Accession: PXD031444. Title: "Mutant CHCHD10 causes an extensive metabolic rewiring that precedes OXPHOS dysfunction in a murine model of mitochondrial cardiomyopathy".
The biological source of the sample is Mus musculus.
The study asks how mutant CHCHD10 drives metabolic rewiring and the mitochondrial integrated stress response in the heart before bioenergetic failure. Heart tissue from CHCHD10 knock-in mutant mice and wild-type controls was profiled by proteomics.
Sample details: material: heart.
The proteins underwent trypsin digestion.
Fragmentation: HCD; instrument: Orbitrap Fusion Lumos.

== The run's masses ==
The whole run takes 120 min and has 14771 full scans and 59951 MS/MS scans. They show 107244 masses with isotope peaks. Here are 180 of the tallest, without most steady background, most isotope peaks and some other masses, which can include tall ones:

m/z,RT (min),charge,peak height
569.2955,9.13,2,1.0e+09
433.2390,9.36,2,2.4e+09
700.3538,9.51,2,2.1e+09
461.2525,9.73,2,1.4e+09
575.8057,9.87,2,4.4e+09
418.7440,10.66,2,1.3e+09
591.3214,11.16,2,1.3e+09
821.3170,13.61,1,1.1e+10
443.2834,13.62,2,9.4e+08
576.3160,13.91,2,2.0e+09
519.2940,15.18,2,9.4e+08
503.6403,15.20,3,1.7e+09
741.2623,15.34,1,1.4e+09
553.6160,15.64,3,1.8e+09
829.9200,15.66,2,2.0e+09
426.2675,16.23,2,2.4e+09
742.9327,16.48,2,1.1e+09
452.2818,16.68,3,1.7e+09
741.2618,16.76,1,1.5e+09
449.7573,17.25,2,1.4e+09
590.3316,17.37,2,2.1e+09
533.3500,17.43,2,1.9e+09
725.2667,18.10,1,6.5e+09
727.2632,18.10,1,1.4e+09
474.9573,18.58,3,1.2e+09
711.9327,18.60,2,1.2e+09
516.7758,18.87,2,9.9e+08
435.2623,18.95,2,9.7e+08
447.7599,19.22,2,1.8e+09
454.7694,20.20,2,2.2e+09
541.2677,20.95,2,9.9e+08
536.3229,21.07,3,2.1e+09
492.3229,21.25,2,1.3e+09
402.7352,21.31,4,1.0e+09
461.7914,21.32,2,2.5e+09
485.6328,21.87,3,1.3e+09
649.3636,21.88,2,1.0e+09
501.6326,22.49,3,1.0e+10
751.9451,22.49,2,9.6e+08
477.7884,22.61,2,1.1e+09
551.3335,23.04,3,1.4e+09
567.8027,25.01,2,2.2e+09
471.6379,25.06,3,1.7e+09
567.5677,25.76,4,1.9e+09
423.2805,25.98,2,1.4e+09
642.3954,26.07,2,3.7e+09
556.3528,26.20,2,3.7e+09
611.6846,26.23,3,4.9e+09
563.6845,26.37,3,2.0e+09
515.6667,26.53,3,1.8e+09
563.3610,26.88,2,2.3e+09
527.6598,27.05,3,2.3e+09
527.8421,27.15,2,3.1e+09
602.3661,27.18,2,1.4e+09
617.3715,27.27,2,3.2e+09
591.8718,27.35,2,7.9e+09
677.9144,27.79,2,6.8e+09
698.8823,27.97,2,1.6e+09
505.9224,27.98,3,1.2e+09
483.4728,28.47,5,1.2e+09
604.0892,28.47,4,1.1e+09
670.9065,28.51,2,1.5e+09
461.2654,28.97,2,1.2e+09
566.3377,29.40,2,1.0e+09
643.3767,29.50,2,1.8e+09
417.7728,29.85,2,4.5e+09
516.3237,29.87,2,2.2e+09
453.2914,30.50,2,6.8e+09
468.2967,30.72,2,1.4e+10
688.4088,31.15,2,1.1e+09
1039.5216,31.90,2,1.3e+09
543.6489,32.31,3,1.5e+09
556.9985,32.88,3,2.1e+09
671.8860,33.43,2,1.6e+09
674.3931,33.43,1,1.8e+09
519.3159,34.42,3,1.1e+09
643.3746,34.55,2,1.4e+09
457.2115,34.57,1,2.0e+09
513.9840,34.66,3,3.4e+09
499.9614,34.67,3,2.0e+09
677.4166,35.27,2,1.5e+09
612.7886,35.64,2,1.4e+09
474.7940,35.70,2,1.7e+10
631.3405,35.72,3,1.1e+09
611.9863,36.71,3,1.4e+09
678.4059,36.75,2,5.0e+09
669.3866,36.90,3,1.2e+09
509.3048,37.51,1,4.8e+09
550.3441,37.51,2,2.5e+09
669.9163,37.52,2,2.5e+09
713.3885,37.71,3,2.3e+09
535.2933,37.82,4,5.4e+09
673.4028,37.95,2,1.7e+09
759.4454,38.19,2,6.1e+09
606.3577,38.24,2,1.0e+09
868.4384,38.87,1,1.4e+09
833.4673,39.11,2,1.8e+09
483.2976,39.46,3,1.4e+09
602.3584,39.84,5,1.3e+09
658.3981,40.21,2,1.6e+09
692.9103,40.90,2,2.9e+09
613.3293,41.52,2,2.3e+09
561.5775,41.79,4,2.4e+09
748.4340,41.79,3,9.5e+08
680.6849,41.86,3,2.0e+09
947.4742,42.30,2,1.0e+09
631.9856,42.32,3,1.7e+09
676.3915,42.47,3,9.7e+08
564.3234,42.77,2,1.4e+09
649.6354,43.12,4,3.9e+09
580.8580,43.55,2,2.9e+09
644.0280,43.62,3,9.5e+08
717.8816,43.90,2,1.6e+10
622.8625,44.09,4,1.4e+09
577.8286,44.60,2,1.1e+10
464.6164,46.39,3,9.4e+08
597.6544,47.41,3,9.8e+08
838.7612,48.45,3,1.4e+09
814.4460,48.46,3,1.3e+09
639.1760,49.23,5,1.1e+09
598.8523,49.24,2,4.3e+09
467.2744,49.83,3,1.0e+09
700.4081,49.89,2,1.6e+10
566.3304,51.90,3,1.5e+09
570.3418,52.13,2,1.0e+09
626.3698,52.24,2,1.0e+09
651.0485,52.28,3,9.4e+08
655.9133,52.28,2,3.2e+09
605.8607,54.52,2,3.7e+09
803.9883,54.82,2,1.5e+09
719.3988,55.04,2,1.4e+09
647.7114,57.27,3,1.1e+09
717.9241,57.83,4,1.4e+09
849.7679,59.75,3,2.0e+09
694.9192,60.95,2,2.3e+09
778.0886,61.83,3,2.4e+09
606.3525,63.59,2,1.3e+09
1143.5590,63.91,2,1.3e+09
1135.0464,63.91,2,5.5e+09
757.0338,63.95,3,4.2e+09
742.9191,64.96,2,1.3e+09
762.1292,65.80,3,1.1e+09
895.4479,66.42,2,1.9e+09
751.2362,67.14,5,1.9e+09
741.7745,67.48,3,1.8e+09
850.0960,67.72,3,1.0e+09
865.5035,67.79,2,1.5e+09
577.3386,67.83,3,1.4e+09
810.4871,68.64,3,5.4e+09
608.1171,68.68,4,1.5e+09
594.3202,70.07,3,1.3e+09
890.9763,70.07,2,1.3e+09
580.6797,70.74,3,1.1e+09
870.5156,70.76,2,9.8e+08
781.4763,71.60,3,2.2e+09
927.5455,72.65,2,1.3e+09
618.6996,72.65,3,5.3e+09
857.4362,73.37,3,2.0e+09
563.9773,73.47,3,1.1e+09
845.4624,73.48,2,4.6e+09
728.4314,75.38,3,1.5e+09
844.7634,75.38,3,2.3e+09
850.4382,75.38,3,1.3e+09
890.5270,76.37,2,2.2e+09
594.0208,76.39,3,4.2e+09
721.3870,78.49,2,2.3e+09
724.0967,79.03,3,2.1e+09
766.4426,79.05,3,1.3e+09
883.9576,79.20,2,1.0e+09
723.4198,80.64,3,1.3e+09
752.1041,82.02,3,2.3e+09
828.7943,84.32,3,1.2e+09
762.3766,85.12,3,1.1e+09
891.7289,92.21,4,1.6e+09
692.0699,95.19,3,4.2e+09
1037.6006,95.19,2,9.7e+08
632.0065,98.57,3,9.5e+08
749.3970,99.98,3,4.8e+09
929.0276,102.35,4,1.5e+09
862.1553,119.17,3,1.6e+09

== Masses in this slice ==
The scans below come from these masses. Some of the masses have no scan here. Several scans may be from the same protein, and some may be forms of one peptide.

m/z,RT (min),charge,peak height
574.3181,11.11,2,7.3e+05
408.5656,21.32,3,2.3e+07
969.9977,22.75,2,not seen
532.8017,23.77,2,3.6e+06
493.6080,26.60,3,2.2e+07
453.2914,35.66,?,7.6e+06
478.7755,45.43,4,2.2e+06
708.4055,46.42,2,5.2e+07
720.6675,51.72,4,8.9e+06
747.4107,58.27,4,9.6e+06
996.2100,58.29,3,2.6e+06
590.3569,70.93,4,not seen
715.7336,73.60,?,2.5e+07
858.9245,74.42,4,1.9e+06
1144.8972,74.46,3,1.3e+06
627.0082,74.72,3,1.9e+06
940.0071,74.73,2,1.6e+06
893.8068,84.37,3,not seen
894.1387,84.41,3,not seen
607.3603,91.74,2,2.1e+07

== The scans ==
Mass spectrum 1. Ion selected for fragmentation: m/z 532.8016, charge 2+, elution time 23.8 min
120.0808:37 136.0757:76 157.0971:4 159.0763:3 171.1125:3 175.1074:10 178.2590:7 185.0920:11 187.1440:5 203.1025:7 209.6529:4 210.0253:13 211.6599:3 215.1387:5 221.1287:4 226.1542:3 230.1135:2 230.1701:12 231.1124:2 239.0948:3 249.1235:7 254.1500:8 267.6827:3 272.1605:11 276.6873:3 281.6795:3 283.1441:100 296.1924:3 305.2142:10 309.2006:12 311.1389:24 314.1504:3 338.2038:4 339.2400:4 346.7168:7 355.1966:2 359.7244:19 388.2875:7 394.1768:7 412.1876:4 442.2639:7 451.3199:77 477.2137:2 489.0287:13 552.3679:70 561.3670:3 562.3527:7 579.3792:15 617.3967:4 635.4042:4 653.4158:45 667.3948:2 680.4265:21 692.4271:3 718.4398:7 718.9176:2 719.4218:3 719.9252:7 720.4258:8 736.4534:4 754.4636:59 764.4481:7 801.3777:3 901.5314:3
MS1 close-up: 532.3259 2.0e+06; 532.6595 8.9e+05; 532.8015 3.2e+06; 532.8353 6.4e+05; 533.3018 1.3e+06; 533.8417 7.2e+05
Peak annotations: -
First choice: no peptide assigned

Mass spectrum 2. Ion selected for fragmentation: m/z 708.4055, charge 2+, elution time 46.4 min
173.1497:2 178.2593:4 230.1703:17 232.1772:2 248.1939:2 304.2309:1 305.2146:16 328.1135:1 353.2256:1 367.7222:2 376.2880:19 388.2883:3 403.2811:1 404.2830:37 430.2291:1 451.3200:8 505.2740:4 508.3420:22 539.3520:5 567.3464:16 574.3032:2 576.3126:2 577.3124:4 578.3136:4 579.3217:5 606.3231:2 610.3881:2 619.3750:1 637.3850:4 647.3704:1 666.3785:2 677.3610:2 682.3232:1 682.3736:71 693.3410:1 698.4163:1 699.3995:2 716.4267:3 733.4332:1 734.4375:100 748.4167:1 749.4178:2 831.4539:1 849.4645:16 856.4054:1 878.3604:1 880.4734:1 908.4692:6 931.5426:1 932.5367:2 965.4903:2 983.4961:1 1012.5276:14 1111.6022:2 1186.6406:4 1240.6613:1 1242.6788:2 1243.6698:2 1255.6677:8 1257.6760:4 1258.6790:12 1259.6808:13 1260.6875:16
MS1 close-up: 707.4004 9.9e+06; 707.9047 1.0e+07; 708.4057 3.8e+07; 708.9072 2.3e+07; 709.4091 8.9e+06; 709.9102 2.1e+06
Peak annotations: 404.2830 (b1), 508.3420 (y2), 376.2880 (a1), 305.2146 (intact tag), 1012.5276 (y6), 451.3200 (y1), 908.4692 (b5), 637.3850 (y3), 699.3995 (parent-18^2+), 965.4903 (b6), 880.4734 (a5), 619.3750 (y3-18)
First choice: (tmtpro)-VLDM(ox)EGK(tmtpro) 50% / anything else 50%
Protein: Angiopoietin-2 (Angpt2, O35608) (or a close relative), if the peptide is right

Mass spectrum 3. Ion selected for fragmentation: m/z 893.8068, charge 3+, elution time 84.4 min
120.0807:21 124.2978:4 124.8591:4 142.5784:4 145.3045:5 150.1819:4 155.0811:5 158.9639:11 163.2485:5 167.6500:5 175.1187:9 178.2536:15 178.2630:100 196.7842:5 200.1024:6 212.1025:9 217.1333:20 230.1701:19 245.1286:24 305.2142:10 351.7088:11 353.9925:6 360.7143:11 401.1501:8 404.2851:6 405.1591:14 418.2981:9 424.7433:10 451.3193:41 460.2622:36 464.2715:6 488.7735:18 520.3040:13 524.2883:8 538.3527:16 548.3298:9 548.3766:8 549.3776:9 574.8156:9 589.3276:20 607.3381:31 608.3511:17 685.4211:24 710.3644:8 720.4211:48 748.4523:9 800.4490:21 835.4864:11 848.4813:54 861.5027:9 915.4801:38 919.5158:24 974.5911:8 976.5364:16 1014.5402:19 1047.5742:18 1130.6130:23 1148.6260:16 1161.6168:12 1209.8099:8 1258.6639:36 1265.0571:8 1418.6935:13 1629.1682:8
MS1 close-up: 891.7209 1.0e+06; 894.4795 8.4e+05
Peak annotations: 848.4813 (b5), 720.4211 (b4), 451.3193 (y1), 915.4801 (y5), 1258.6639 (y8), 607.3381 (b3), 685.4211 (y3), 919.5158 (b6), 245.1286 (int. PF), 1130.6130 (b9-18), 800.4490 (y4), 120.0807 (imm F), 589.3276 (b3-18), 217.1333 (int. PF-28), 1014.5402 (y6), 1047.5742 (b8), 976.5364 (b7), 1148.6260 (b9), 538.3527 (y2), 405.1591 (int. C(cam)PF), 520.3040 (b2), 1418.6935 (y9), 1161.6168 (y7), 305.2142 (intact tag), 200.1024 (int. QA)
First choice: (tmtpro)-SQSLQAGATIC(cam)PFVDDFSK(tmtpro) 99%
Protein: Isoform 3 of Titin (Ttn, A2ASS6-3)

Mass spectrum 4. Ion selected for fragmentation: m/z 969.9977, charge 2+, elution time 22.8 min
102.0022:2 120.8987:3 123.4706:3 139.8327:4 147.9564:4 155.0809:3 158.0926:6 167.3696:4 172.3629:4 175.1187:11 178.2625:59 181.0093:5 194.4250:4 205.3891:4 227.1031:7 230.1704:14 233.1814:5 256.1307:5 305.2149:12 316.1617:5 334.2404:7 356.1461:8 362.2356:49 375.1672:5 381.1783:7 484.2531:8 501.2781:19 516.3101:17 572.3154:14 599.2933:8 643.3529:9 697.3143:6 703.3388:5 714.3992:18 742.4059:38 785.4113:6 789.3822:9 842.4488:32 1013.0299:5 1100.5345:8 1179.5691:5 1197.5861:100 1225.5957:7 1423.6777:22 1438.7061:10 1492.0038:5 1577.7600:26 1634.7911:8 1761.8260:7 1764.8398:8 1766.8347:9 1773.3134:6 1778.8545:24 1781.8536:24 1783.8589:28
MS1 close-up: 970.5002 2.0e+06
Peak annotations: 1197.5861 (y13), 362.2356 (b1), 742.4059 (b5), 842.4488 (y10), 1577.7600 (y17), 1423.6777 (y15), 501.2781 (y5), 516.3101 (b3), 572.3154 (y6), 305.2149 (intact tag), 175.1187 (y1), 1438.7061 (b13), 643.3529 (y7), 789.3822 (y17^2+), 1100.5345 (y12), 484.2531 (y5-17), 599.2933 (y13^2+), 356.1461 (int. EPE), 227.1031 (int. PE), 334.2404 (a1), 381.1783 (int. PGPE), 1225.5957 (b10), 158.0926 (y1-17), 703.3388 (y15-18^2+), 316.1617 (y3-17), 1179.5691 (y13-18), 256.1307 (int. PAS), 155.0809 (int. PG)
First choice: (tmtpro)-GPGPEPEEGAAAAPASAR 99%
Protein: non-specific serine/threonine protein kinase (Mapkapk2, A0A4P3APB9)

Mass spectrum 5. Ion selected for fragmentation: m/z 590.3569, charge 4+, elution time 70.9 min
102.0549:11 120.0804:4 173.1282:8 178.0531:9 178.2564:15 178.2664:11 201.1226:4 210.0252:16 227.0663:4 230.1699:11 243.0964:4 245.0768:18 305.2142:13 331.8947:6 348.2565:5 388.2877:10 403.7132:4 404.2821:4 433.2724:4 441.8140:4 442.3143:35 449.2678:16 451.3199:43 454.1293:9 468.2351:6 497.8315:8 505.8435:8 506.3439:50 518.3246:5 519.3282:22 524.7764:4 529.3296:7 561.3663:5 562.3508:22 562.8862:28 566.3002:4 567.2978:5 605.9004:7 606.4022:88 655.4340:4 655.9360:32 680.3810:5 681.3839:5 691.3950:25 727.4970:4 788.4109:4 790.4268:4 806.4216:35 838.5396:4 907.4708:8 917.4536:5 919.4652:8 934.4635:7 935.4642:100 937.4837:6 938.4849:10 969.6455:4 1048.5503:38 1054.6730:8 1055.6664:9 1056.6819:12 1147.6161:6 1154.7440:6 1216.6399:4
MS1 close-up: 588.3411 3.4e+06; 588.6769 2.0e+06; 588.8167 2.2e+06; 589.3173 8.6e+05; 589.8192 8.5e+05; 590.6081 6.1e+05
Peak annotations: 935.4642 (b6), 451.3199 (y1), 1048.5503 (b7), 806.4216 (b5), 655.9360 (y6^2+), 305.2142 (intact tag), 102.0549 (imm E), 907.4708 (a6), 917.4536 (b6-18), 788.4109 (b5-18)
First choice: (tmtpro)-SVEDAEIK(tmtpro)TNVLK(tmtpro) 85% / anything else 15%
Protein: Testis-specific serine kinase substrate (Tsks, O54887)

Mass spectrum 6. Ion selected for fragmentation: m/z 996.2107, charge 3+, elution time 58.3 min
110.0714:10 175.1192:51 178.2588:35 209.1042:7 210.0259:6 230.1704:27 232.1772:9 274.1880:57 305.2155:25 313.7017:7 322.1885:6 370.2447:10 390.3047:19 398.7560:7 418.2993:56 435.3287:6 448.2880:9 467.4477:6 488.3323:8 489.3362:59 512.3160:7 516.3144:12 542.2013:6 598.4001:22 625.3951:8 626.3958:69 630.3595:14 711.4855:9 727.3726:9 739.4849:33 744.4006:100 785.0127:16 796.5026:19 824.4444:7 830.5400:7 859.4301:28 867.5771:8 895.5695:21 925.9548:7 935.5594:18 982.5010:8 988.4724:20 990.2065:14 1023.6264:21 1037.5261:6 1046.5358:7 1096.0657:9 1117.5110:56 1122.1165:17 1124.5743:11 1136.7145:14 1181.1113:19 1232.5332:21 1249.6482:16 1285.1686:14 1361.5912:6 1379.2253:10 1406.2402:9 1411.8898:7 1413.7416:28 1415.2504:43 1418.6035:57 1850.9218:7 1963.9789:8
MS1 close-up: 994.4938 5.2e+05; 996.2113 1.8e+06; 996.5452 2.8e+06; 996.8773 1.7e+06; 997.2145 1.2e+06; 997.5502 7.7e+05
Peak annotations: 744.4006 (y6), 626.3958 (b3), 489.3362 (b2), 274.1880 (y2), 1418.6035 (y12), 418.2993 (b1), 1117.5110 (y9), 175.1192 (y1), 739.4849 (b4), 859.4301 (y7), 305.2155 (intact tag), 598.4001 (a3), 1023.6264 (b7), 1232.5332 (y10), 895.5695 (b6), 988.4724 (y8), 390.3047 (a1), 796.5026 (b5), 1181.1113 (y18^2+), 935.5594 (b12^2+), 1122.1165 (b15^2+), 785.0127 (b9^2+), 1249.6482 (y19^2+), 630.3595 (y5), 1285.1686 (y20^2+), 990.2065 (parent-18^3+), 1136.7145 (b8), 516.3144 (y4), 1124.5743 (y17^2+), 110.0714 (imm H), 370.2447 (b4^2+), 727.3726 (y6-17), 448.2880 (b6^2+), 711.4855 (a4), 1096.0657 (y16^2+), 982.5010 (y14^2+), 867.5771 (a6), 1963.9789 (y14), 512.3160 (b7^2+), 313.7017 (b3^2+), 209.1042 (int. AH), 1850.9218 (y13), 398.7560 (b5^2+), 925.9548 (y13^2+), 1046.5358 (y15^2+), 1361.5912 (y11), 1037.5261 (y15-18^2+), 322.1885 (int. AHL)
First choice: (tmtpro)-LAHLGVQIK(tmtpro)GEDEEDNNLEVR 99%
Protein: Dolichyl-diphosphooligosaccharide--protein glycosyltransferase subunit 1 (Rpn1, Q91YQ5)

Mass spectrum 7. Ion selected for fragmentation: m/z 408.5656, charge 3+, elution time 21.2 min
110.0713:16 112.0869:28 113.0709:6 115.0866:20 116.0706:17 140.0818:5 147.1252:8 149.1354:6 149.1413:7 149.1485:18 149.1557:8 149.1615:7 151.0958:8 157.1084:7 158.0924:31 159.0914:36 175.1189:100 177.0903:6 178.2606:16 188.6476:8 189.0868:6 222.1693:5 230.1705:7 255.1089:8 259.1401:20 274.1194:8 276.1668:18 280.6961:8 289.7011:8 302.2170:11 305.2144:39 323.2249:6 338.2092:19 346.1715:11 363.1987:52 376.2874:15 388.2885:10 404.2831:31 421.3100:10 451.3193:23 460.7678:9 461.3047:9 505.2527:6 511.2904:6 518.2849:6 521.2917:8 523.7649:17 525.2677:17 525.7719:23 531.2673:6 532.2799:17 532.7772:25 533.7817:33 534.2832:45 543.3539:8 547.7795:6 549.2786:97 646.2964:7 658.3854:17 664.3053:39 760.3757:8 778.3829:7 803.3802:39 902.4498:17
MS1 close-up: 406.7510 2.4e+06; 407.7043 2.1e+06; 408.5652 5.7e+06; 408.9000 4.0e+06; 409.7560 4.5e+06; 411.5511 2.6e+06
Peak annotations: 175.1189 (y1), 549.2786 (y4), 363.1987 (y3), 305.2144 (intact tag), 664.3053 (y5), 803.3802 (y6-17), 159.0914 (imm W), 158.0924 (y1-17), 404.2831 (b1), 112.0869 (imm R-17), 259.1401 (y2-17), 338.2092 (b3^2+), 276.1668 (y2), 658.3854 (b3-17), 376.2874 (a1), 346.1715 (y3-17), 543.3539 (b2-17), 280.6961 (b2^2+), 274.1194 (int. WS), 646.2964 (y5-18), 157.1084 (y1-18), 189.0868 (int. ST), 531.2673 (y4-18)
First choice: (tmtpro)-VRDWSTR 99%
Protein: Scaffold protein ILK (Ilk, O55222)

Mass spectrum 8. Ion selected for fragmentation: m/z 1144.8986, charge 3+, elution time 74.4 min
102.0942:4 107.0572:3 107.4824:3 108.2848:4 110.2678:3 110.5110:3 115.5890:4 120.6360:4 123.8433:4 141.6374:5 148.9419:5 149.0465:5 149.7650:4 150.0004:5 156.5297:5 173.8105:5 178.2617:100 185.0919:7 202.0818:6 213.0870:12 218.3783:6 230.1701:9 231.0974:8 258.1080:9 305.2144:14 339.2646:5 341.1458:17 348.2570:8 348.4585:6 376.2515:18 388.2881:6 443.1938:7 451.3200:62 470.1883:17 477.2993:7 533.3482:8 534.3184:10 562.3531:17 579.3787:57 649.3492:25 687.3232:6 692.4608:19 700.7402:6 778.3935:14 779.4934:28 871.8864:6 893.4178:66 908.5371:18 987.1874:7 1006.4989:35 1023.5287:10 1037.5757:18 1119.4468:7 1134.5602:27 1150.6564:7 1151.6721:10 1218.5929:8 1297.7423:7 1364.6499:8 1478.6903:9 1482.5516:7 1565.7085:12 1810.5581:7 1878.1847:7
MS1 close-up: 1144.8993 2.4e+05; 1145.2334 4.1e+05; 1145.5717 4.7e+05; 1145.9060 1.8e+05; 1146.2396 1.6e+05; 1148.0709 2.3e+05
Peak annotations: 893.4178 (b6), 451.3200 (y1), 579.3787 (y2), 1006.4989 (b7), 779.4934 (y4), 1134.5602 (b8), 649.3492 (b4), 692.4608 (y3), 908.5371 (y5), 1037.5757 (y6), 376.2515 (b1), 341.1458 (int. PDQ), 470.1883 (int. PDQE), 562.3531 (y2-17), 305.2144 (intact tag), 778.3935 (b5), 213.0870 (int. PD), 1565.7085 (b12), 534.3184 (b3), 1478.6903 (b11), 258.1080 (int. QE), 1364.6499 (b10), 1218.5929 (b9-17), 348.2570 (a1), 231.0974 (int. TE), 1150.6564 (y7), 1297.7423 (y8), 185.0919 (int. SP), 477.2993 (b2), 202.0818 (int. NS)
First choice: (tmtpro)-ATGDEDLQTENSPDQETFLEESLQK(tmtpro) 99%
Protein: Isoform 3 of Titin (Ttn, A2ASS6-3)

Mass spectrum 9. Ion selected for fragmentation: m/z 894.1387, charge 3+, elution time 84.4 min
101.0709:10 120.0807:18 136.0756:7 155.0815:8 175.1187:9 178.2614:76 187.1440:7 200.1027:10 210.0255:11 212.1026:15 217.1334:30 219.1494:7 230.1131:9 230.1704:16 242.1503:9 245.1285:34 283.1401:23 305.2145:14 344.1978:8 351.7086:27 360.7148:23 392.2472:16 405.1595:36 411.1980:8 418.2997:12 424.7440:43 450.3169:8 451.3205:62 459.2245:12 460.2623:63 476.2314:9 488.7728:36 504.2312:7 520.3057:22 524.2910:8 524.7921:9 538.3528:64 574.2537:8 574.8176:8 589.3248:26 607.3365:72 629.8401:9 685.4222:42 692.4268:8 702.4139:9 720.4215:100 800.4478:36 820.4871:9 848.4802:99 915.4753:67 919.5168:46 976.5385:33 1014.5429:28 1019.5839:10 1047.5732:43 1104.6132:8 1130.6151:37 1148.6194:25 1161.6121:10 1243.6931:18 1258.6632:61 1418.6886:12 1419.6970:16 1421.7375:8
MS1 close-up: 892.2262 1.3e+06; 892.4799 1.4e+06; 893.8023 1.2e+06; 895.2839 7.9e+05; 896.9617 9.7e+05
Peak annotations: 720.4215 (b4), 848.4802 (b5), 607.3365 (b3), 915.4753 (y5), 538.3528 (y2), 451.3205 (y1), 1258.6632 (y8), 919.5168 (b6), 1047.5732 (b8), 685.4222 (y3), 1130.6151 (b9-18), 800.4478 (y4), 405.1595 (int. C(cam)PF), 245.1285 (int. PF), 976.5385 (b7), 217.1334 (int. PF-28), 1014.5429 (y6), 589.3248 (b3-18), 1148.6194 (b9), 520.3057 (b2), 120.0807 (imm F), 1243.6931 (b10-18), 392.2472 (b1), 1419.6970 (y9 M+1), 212.1026 (int. GAT-18), 305.2145 (intact tag), 1418.6886 (y9), 459.2245 (int. PFVD), 1161.6121 (y7), 200.1027 (int. QA), 101.0709 (imm Q), 1019.5839 (a8), 629.8401 (y8^2+), 230.1131 (int. GAT), 242.1503 (int. LQ), 820.4871 (a5), 702.4139 (b4-18), 574.2537 (int. PFVDD), 692.4268 (a4), 1421.7375 (b11), 344.1978 (int. PFV), 504.2312 (int. C(cam)PFV)
First choice: (tmtpro)-SQSLQAGATIC(cam)PFVDDFSK(tmtpro) as its M+1 isotope 99%
Protein: Isoform 3 of Titin (Ttn, A2ASS6-3)

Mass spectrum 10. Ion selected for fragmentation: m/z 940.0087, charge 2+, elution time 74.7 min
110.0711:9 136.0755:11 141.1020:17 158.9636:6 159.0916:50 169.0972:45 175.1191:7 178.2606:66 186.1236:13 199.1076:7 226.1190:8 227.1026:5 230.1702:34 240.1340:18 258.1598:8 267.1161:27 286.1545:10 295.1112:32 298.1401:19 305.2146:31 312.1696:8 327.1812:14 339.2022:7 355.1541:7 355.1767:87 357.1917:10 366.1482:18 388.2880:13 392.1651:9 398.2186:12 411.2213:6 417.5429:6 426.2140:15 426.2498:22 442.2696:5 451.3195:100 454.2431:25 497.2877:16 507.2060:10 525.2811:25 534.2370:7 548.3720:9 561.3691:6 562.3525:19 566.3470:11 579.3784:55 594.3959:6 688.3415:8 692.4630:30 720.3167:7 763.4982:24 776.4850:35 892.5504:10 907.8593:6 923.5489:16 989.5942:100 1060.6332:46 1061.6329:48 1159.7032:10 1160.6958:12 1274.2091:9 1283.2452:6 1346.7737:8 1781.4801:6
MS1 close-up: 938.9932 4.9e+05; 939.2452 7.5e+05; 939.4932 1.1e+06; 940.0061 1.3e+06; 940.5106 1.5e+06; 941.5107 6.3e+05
Peak annotations: 451.3195 (y1), 989.5942 (y6), 355.1767 (int. PAW), 579.3784 (y2), 159.0916 (imm W), 1061.6329 (y7 M+1), 1060.6332 (y7), 169.0972 (int. AP), 295.1112 (b2), 305.2146 (intact tag), 692.4630 (y3), 267.1161 (a2), 454.2431 (int. PAWV), 525.2811 (int. PAWVA), 763.4982 (y4), 298.1401 (int. APE), 562.3525 (y2-17), 366.1482 (b3), 240.1340 (int. APA), 141.1020 (int. AP-28), 426.2140 (int. APAW), 136.0755 (imm Y), 1159.7032 (y8), 357.1917 (int. AWV), 286.1545 (int. WV), 892.5504 (y5), 258.1598 (int. WV-28), 199.1076 (int. PE-28), 534.2370 (b5), 720.3167 (b6), 411.2213 (int. PEAL), 561.3691 (y2-18), 227.1026 (int. PE)
First choice: MYAPAWVAPEALQK(tmtpro) 99%
Protein: Scaffold protein ILK (Ilk, O55222)

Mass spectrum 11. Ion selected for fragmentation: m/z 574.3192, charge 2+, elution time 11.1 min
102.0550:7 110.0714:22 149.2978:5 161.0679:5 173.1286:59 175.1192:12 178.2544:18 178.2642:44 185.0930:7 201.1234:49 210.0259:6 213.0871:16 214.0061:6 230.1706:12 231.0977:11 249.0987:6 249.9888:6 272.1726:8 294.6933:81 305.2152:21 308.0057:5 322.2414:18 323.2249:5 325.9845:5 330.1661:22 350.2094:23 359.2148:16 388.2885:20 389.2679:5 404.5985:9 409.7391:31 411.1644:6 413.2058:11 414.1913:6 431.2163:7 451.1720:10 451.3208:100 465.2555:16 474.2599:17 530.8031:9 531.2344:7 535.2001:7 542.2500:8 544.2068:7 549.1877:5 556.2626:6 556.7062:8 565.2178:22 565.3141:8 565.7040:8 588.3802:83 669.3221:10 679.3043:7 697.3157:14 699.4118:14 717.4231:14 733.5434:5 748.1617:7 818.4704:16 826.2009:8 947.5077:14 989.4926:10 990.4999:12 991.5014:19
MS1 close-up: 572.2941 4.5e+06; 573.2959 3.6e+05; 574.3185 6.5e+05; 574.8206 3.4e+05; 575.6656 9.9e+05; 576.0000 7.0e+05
Peak annotations: 451.3208 (y1), 588.3802 (y2), 173.1286 (a2), 201.1234 (b2), 409.7391 (y4^2+), 110.0714 (imm H), 330.1661 (b3), 305.2152 (intact tag), 474.2599 (y5^2+), 818.4704 (y4), 213.0871 (int. ET-18), 465.2555 (y5-18^2+), 717.4231 (y3), 697.3157 (b6), 699.4118 (y3-18), 947.5077 (y5), 231.0977 (int. ET), 413.2058 (b4-18), 669.3221 (a6), 530.8031 (y6^2+), 542.2500 (b5-18), 565.3141 (parent-18^2+), 102.0550 (imm E), 431.2163 (b4), 679.3043 (b6-18)
First choice: SLETEHK(tmtpro) 99%
Protein: Dolichyl-diphosphooligosaccharide--protein glycosyltransferase subunit 1 (Rpn1, Q91YQ5)

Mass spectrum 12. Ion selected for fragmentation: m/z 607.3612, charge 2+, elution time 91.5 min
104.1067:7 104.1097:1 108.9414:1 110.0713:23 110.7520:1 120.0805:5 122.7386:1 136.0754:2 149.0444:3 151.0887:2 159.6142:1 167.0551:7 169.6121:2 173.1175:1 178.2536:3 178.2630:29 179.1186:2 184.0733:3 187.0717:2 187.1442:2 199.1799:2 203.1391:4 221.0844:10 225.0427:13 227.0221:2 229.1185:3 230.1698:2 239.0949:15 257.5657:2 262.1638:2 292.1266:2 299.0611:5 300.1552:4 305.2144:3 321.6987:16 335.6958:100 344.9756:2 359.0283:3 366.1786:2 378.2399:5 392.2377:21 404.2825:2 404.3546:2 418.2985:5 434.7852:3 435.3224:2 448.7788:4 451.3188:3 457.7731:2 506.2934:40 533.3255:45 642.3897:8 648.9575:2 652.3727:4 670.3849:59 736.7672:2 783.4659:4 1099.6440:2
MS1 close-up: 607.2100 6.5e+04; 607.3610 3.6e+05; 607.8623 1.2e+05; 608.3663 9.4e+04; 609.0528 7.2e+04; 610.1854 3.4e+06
Peak annotations: 670.3849 (b3), 533.3255 (b2), 506.2934 (b6^2+), 110.0713 (imm H), 392.2377 (b4^2+), 642.3897 (a3), 418.2985 (b1), 203.1391 (y2), 300.1552 (y3-18), 783.4659 (b4), 448.7788 (b5^2+), 652.3727 (b3-18), 229.1185 (int. LD), 305.2144 (intact tag), 187.0717 (int. DA), 366.1786 (int. DHI)
First choice: (tmtpro)-IDHILDAL 98%
Protein: Dolichyl-diphosphooligosaccharide--protein glycosyltransferase subunit 1 (Rpn1, Q91YQ5)

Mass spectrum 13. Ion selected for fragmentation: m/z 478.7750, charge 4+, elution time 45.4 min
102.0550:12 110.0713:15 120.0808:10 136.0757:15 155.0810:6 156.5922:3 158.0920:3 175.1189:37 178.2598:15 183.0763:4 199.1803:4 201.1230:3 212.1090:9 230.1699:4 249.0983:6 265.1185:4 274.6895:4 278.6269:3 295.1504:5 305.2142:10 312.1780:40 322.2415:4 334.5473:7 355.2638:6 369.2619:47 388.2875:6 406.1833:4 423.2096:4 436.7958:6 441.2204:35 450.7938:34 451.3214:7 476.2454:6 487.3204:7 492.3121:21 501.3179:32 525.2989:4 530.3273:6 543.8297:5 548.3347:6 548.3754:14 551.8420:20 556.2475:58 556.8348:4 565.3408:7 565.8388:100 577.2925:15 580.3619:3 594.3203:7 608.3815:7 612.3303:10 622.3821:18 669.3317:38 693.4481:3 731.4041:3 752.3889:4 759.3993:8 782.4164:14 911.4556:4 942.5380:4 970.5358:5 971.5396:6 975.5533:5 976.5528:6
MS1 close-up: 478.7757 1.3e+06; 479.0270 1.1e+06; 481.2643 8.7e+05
Peak annotations: 565.8388 (b4^2+), 556.2475 (y4), 369.2619 (b1^2+), 312.1780 (y2), 669.3317 (y5), 175.1189 (y1), 441.2204 (y3), 450.7938 (b2^2+), 501.3179 (b3^2+), 492.3121 (b3-18^2+), 622.3821 (b5^2+), 110.0713 (imm H), 136.0757 (imm Y), 782.4164 (y6), 102.0550 (imm E), 305.2142 (intact tag), 212.1090 (y3-18^2+), 295.1504 (y2-17), 265.1185 (int. YT), 423.2096 (y3-18), 911.4556 (y7), 556.8348 (b4-18^2+), 158.0920 (y1-17), 278.6269 (y4^2+), 156.5922 (y2^2+)
First choice: (tmtpro)-K(tmtpro)YTELLDEHR 99%
Protein: Beta-taxilin (Txlnb, Q8VBT1)
Likely also present: (tmtpro)-GYSFVTTAER [z=3] - 476.2454 (y4), 525.2989 (b2), 577.2925 (y5), 612.3303 (b3), 759.3993 (b4)

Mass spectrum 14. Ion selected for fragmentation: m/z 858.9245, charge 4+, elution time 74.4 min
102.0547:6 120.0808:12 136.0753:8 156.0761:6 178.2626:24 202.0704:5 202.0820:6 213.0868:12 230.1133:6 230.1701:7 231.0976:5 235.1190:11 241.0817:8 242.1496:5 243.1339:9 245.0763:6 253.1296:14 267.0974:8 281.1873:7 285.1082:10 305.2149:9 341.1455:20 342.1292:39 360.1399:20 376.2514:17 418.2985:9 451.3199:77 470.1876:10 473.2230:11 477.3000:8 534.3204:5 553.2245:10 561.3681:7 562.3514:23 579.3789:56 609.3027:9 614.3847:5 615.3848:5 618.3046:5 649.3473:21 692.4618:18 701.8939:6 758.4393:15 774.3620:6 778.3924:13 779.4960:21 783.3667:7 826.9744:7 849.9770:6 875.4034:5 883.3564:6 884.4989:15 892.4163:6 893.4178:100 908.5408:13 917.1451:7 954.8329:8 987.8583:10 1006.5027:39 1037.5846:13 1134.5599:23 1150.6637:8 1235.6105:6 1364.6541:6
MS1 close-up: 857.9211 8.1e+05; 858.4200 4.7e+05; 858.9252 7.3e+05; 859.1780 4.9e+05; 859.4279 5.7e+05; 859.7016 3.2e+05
Same neutral mass as scan 8, in a different charge state and at about the same time. The peaks in common include scan 8's b10, y1, y2, y3, y4, y5, y6 and y7.
Peak annotations: 893.4178 (b6), 451.3199 (y1), 579.3789 (y2), 1006.5027 (b7), 1134.5599 (b8), 562.3514 (y2-17), 779.4960 (y4), 649.3473 (b4), 341.1455 (int. PDQ), 692.4618 (y3), 376.2514 (b1), 908.5408 (y5), 1037.5846 (y6), 778.3924 (b5), 120.0808 (imm F), 213.0868 (int. PD), 470.1876 (int. PDQE), 243.1339 (int. LE), 305.2149 (intact tag), 477.3000 (b2), 1150.6637 (y7), 561.3681 (y2-18), 245.0763 (int. DE), 230.1133 (int. QT), 202.0820 (int. NS), 1235.6105 (b9), 1364.6541 (b10), 102.0547 (imm E), 534.3204 (b3), 231.0976 (int. TE), 242.1496 (int. LQ), 875.4034 (b6-18)
First choice: (tmtpro)-ATGDEDLQTENSPDQETFLEESLQK(tmtpro) 99%
Protein: Isoform 3 of Titin (Ttn, A2ASS6-3)

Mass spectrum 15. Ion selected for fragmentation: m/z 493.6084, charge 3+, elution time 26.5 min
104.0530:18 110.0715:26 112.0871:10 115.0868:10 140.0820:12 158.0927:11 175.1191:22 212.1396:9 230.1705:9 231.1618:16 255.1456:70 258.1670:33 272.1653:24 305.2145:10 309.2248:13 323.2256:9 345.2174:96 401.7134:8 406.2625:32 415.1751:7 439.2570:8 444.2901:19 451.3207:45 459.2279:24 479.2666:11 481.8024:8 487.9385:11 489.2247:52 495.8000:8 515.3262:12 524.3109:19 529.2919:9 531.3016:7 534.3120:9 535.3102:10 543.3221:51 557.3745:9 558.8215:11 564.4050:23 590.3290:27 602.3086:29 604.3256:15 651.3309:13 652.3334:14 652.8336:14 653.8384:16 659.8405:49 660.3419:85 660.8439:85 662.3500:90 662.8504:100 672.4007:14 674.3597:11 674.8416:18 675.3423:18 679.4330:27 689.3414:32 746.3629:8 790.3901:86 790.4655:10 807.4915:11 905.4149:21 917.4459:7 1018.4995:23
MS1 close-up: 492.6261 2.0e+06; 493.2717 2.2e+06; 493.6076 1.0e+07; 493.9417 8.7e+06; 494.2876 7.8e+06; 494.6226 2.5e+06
Peak annotations: 345.2174 (b3^2+), 790.3901 (y7), 255.1456 (y2-17), 489.2247 (y4), 689.3414 (y6), 602.3086 (y5), 1018.4995 (y9), 175.1191 (y1), 905.4149 (y8), 524.3109 (b7^2+), 231.1618 (b1^2+), 604.3256 (b8^2+), 672.4007 (b3-17), 158.0927 (y1-17), 305.2145 (intact tag), 112.0871 (imm R-17), 557.3745 (b2-17), 439.2570 (b5^2+), 495.8000 (b6^2+), 415.1751 (y3-17)
First choice: (tmtpro)-RLDTSLGC(cam)PR 99%
Protein: Methionine-R-sulfoxide reductase B2, mitochondrial (Msrb2, Q78J03)
Likely also present: (tmtpro)-THMQDLK(tmtpro) [z=3] - 451.3207 (y1), 543.3221 (b2), 564.4050 (y2), 674.3597 (b3), 679.4330 (y3), 807.4915 (y4), 917.4459 (b5)

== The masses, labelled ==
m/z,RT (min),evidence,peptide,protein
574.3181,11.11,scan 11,SLETEHK(tmtpro),Rpn1
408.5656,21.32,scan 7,(tmtpro)-VRDWSTR,Ilk
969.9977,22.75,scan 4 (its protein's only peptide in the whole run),(tmtpro)-GPGPEPEEGAAAAPASAR,Mapkapk2 (rests on one peptide)
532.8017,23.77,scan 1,unknown,-
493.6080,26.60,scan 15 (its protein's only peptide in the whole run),(tmtpro)-RLDTSLGC(cam)PR,Msrb2 (rests on one peptide)
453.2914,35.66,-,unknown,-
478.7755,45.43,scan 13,(tmtpro)-K(tmtpro)YTELLDEHR,Txlnb
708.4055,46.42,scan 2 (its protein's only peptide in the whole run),(tmtpro)-VLDM(ox)EGK(tmtpro) (only a guess),"Angpt2 (or a close relative), if the peptide is right (rests on one peptide)"
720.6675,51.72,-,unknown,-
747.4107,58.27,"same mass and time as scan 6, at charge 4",(tmtpro)-LAHLGVQIK(tmtpro)GEDEEDNNLEVR,Rpn1
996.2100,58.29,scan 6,(tmtpro)-LAHLGVQIK(tmtpro)GEDEEDNNLEVR,Rpn1
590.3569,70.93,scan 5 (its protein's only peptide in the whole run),(tmtpro)-SVEDAEIK(tmtpro)TNVLK(tmtpro),Tsks (rests on one peptide)
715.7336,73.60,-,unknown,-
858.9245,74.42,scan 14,(tmtpro)-ATGDEDLQTENSPDQETFLEESLQK(tmtpro),Ttn
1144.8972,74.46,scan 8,(tmtpro)-ATGDEDLQTENSPDQETFLEESLQK(tmtpro),Ttn
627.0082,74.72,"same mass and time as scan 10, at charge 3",MYAPAWVAPEALQK(tmtpro),Ilk
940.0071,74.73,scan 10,MYAPAWVAPEALQK(tmtpro),Ilk
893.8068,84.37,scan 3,(tmtpro)-SQSLQAGATIC(cam)PFVDDFSK(tmtpro),Ttn
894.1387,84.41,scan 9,(tmtpro)-SQSLQAGATIC(cam)PFVDDFSK(tmtpro) as its M+1 isotope,Ttn
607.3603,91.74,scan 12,(tmtpro)-IDHILDAL,Rpn1

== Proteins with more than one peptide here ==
- Scans 3, 8, 9 and 14: 2 peptides of Isoform 3 of Titin (Ttn, A2ASS6-3). These scans cover residues 3752-3776 and 4323-4341 of its 5508 residues.
- Scans 6, 11 and 12: 3 peptides of Dolichyl-diphosphooligosaccharide--protein glycosyltransferase subunit 1 (Rpn1, Q91YQ5). These scans cover residues 82-102, 519-525 and 601-608 of its 608 residues.
- Scans 7 and 10: 2 peptides of Scaffold protein ILK (Ilk, O55222). These scans cover residues 224-230 and 350-363 of its 452 residues.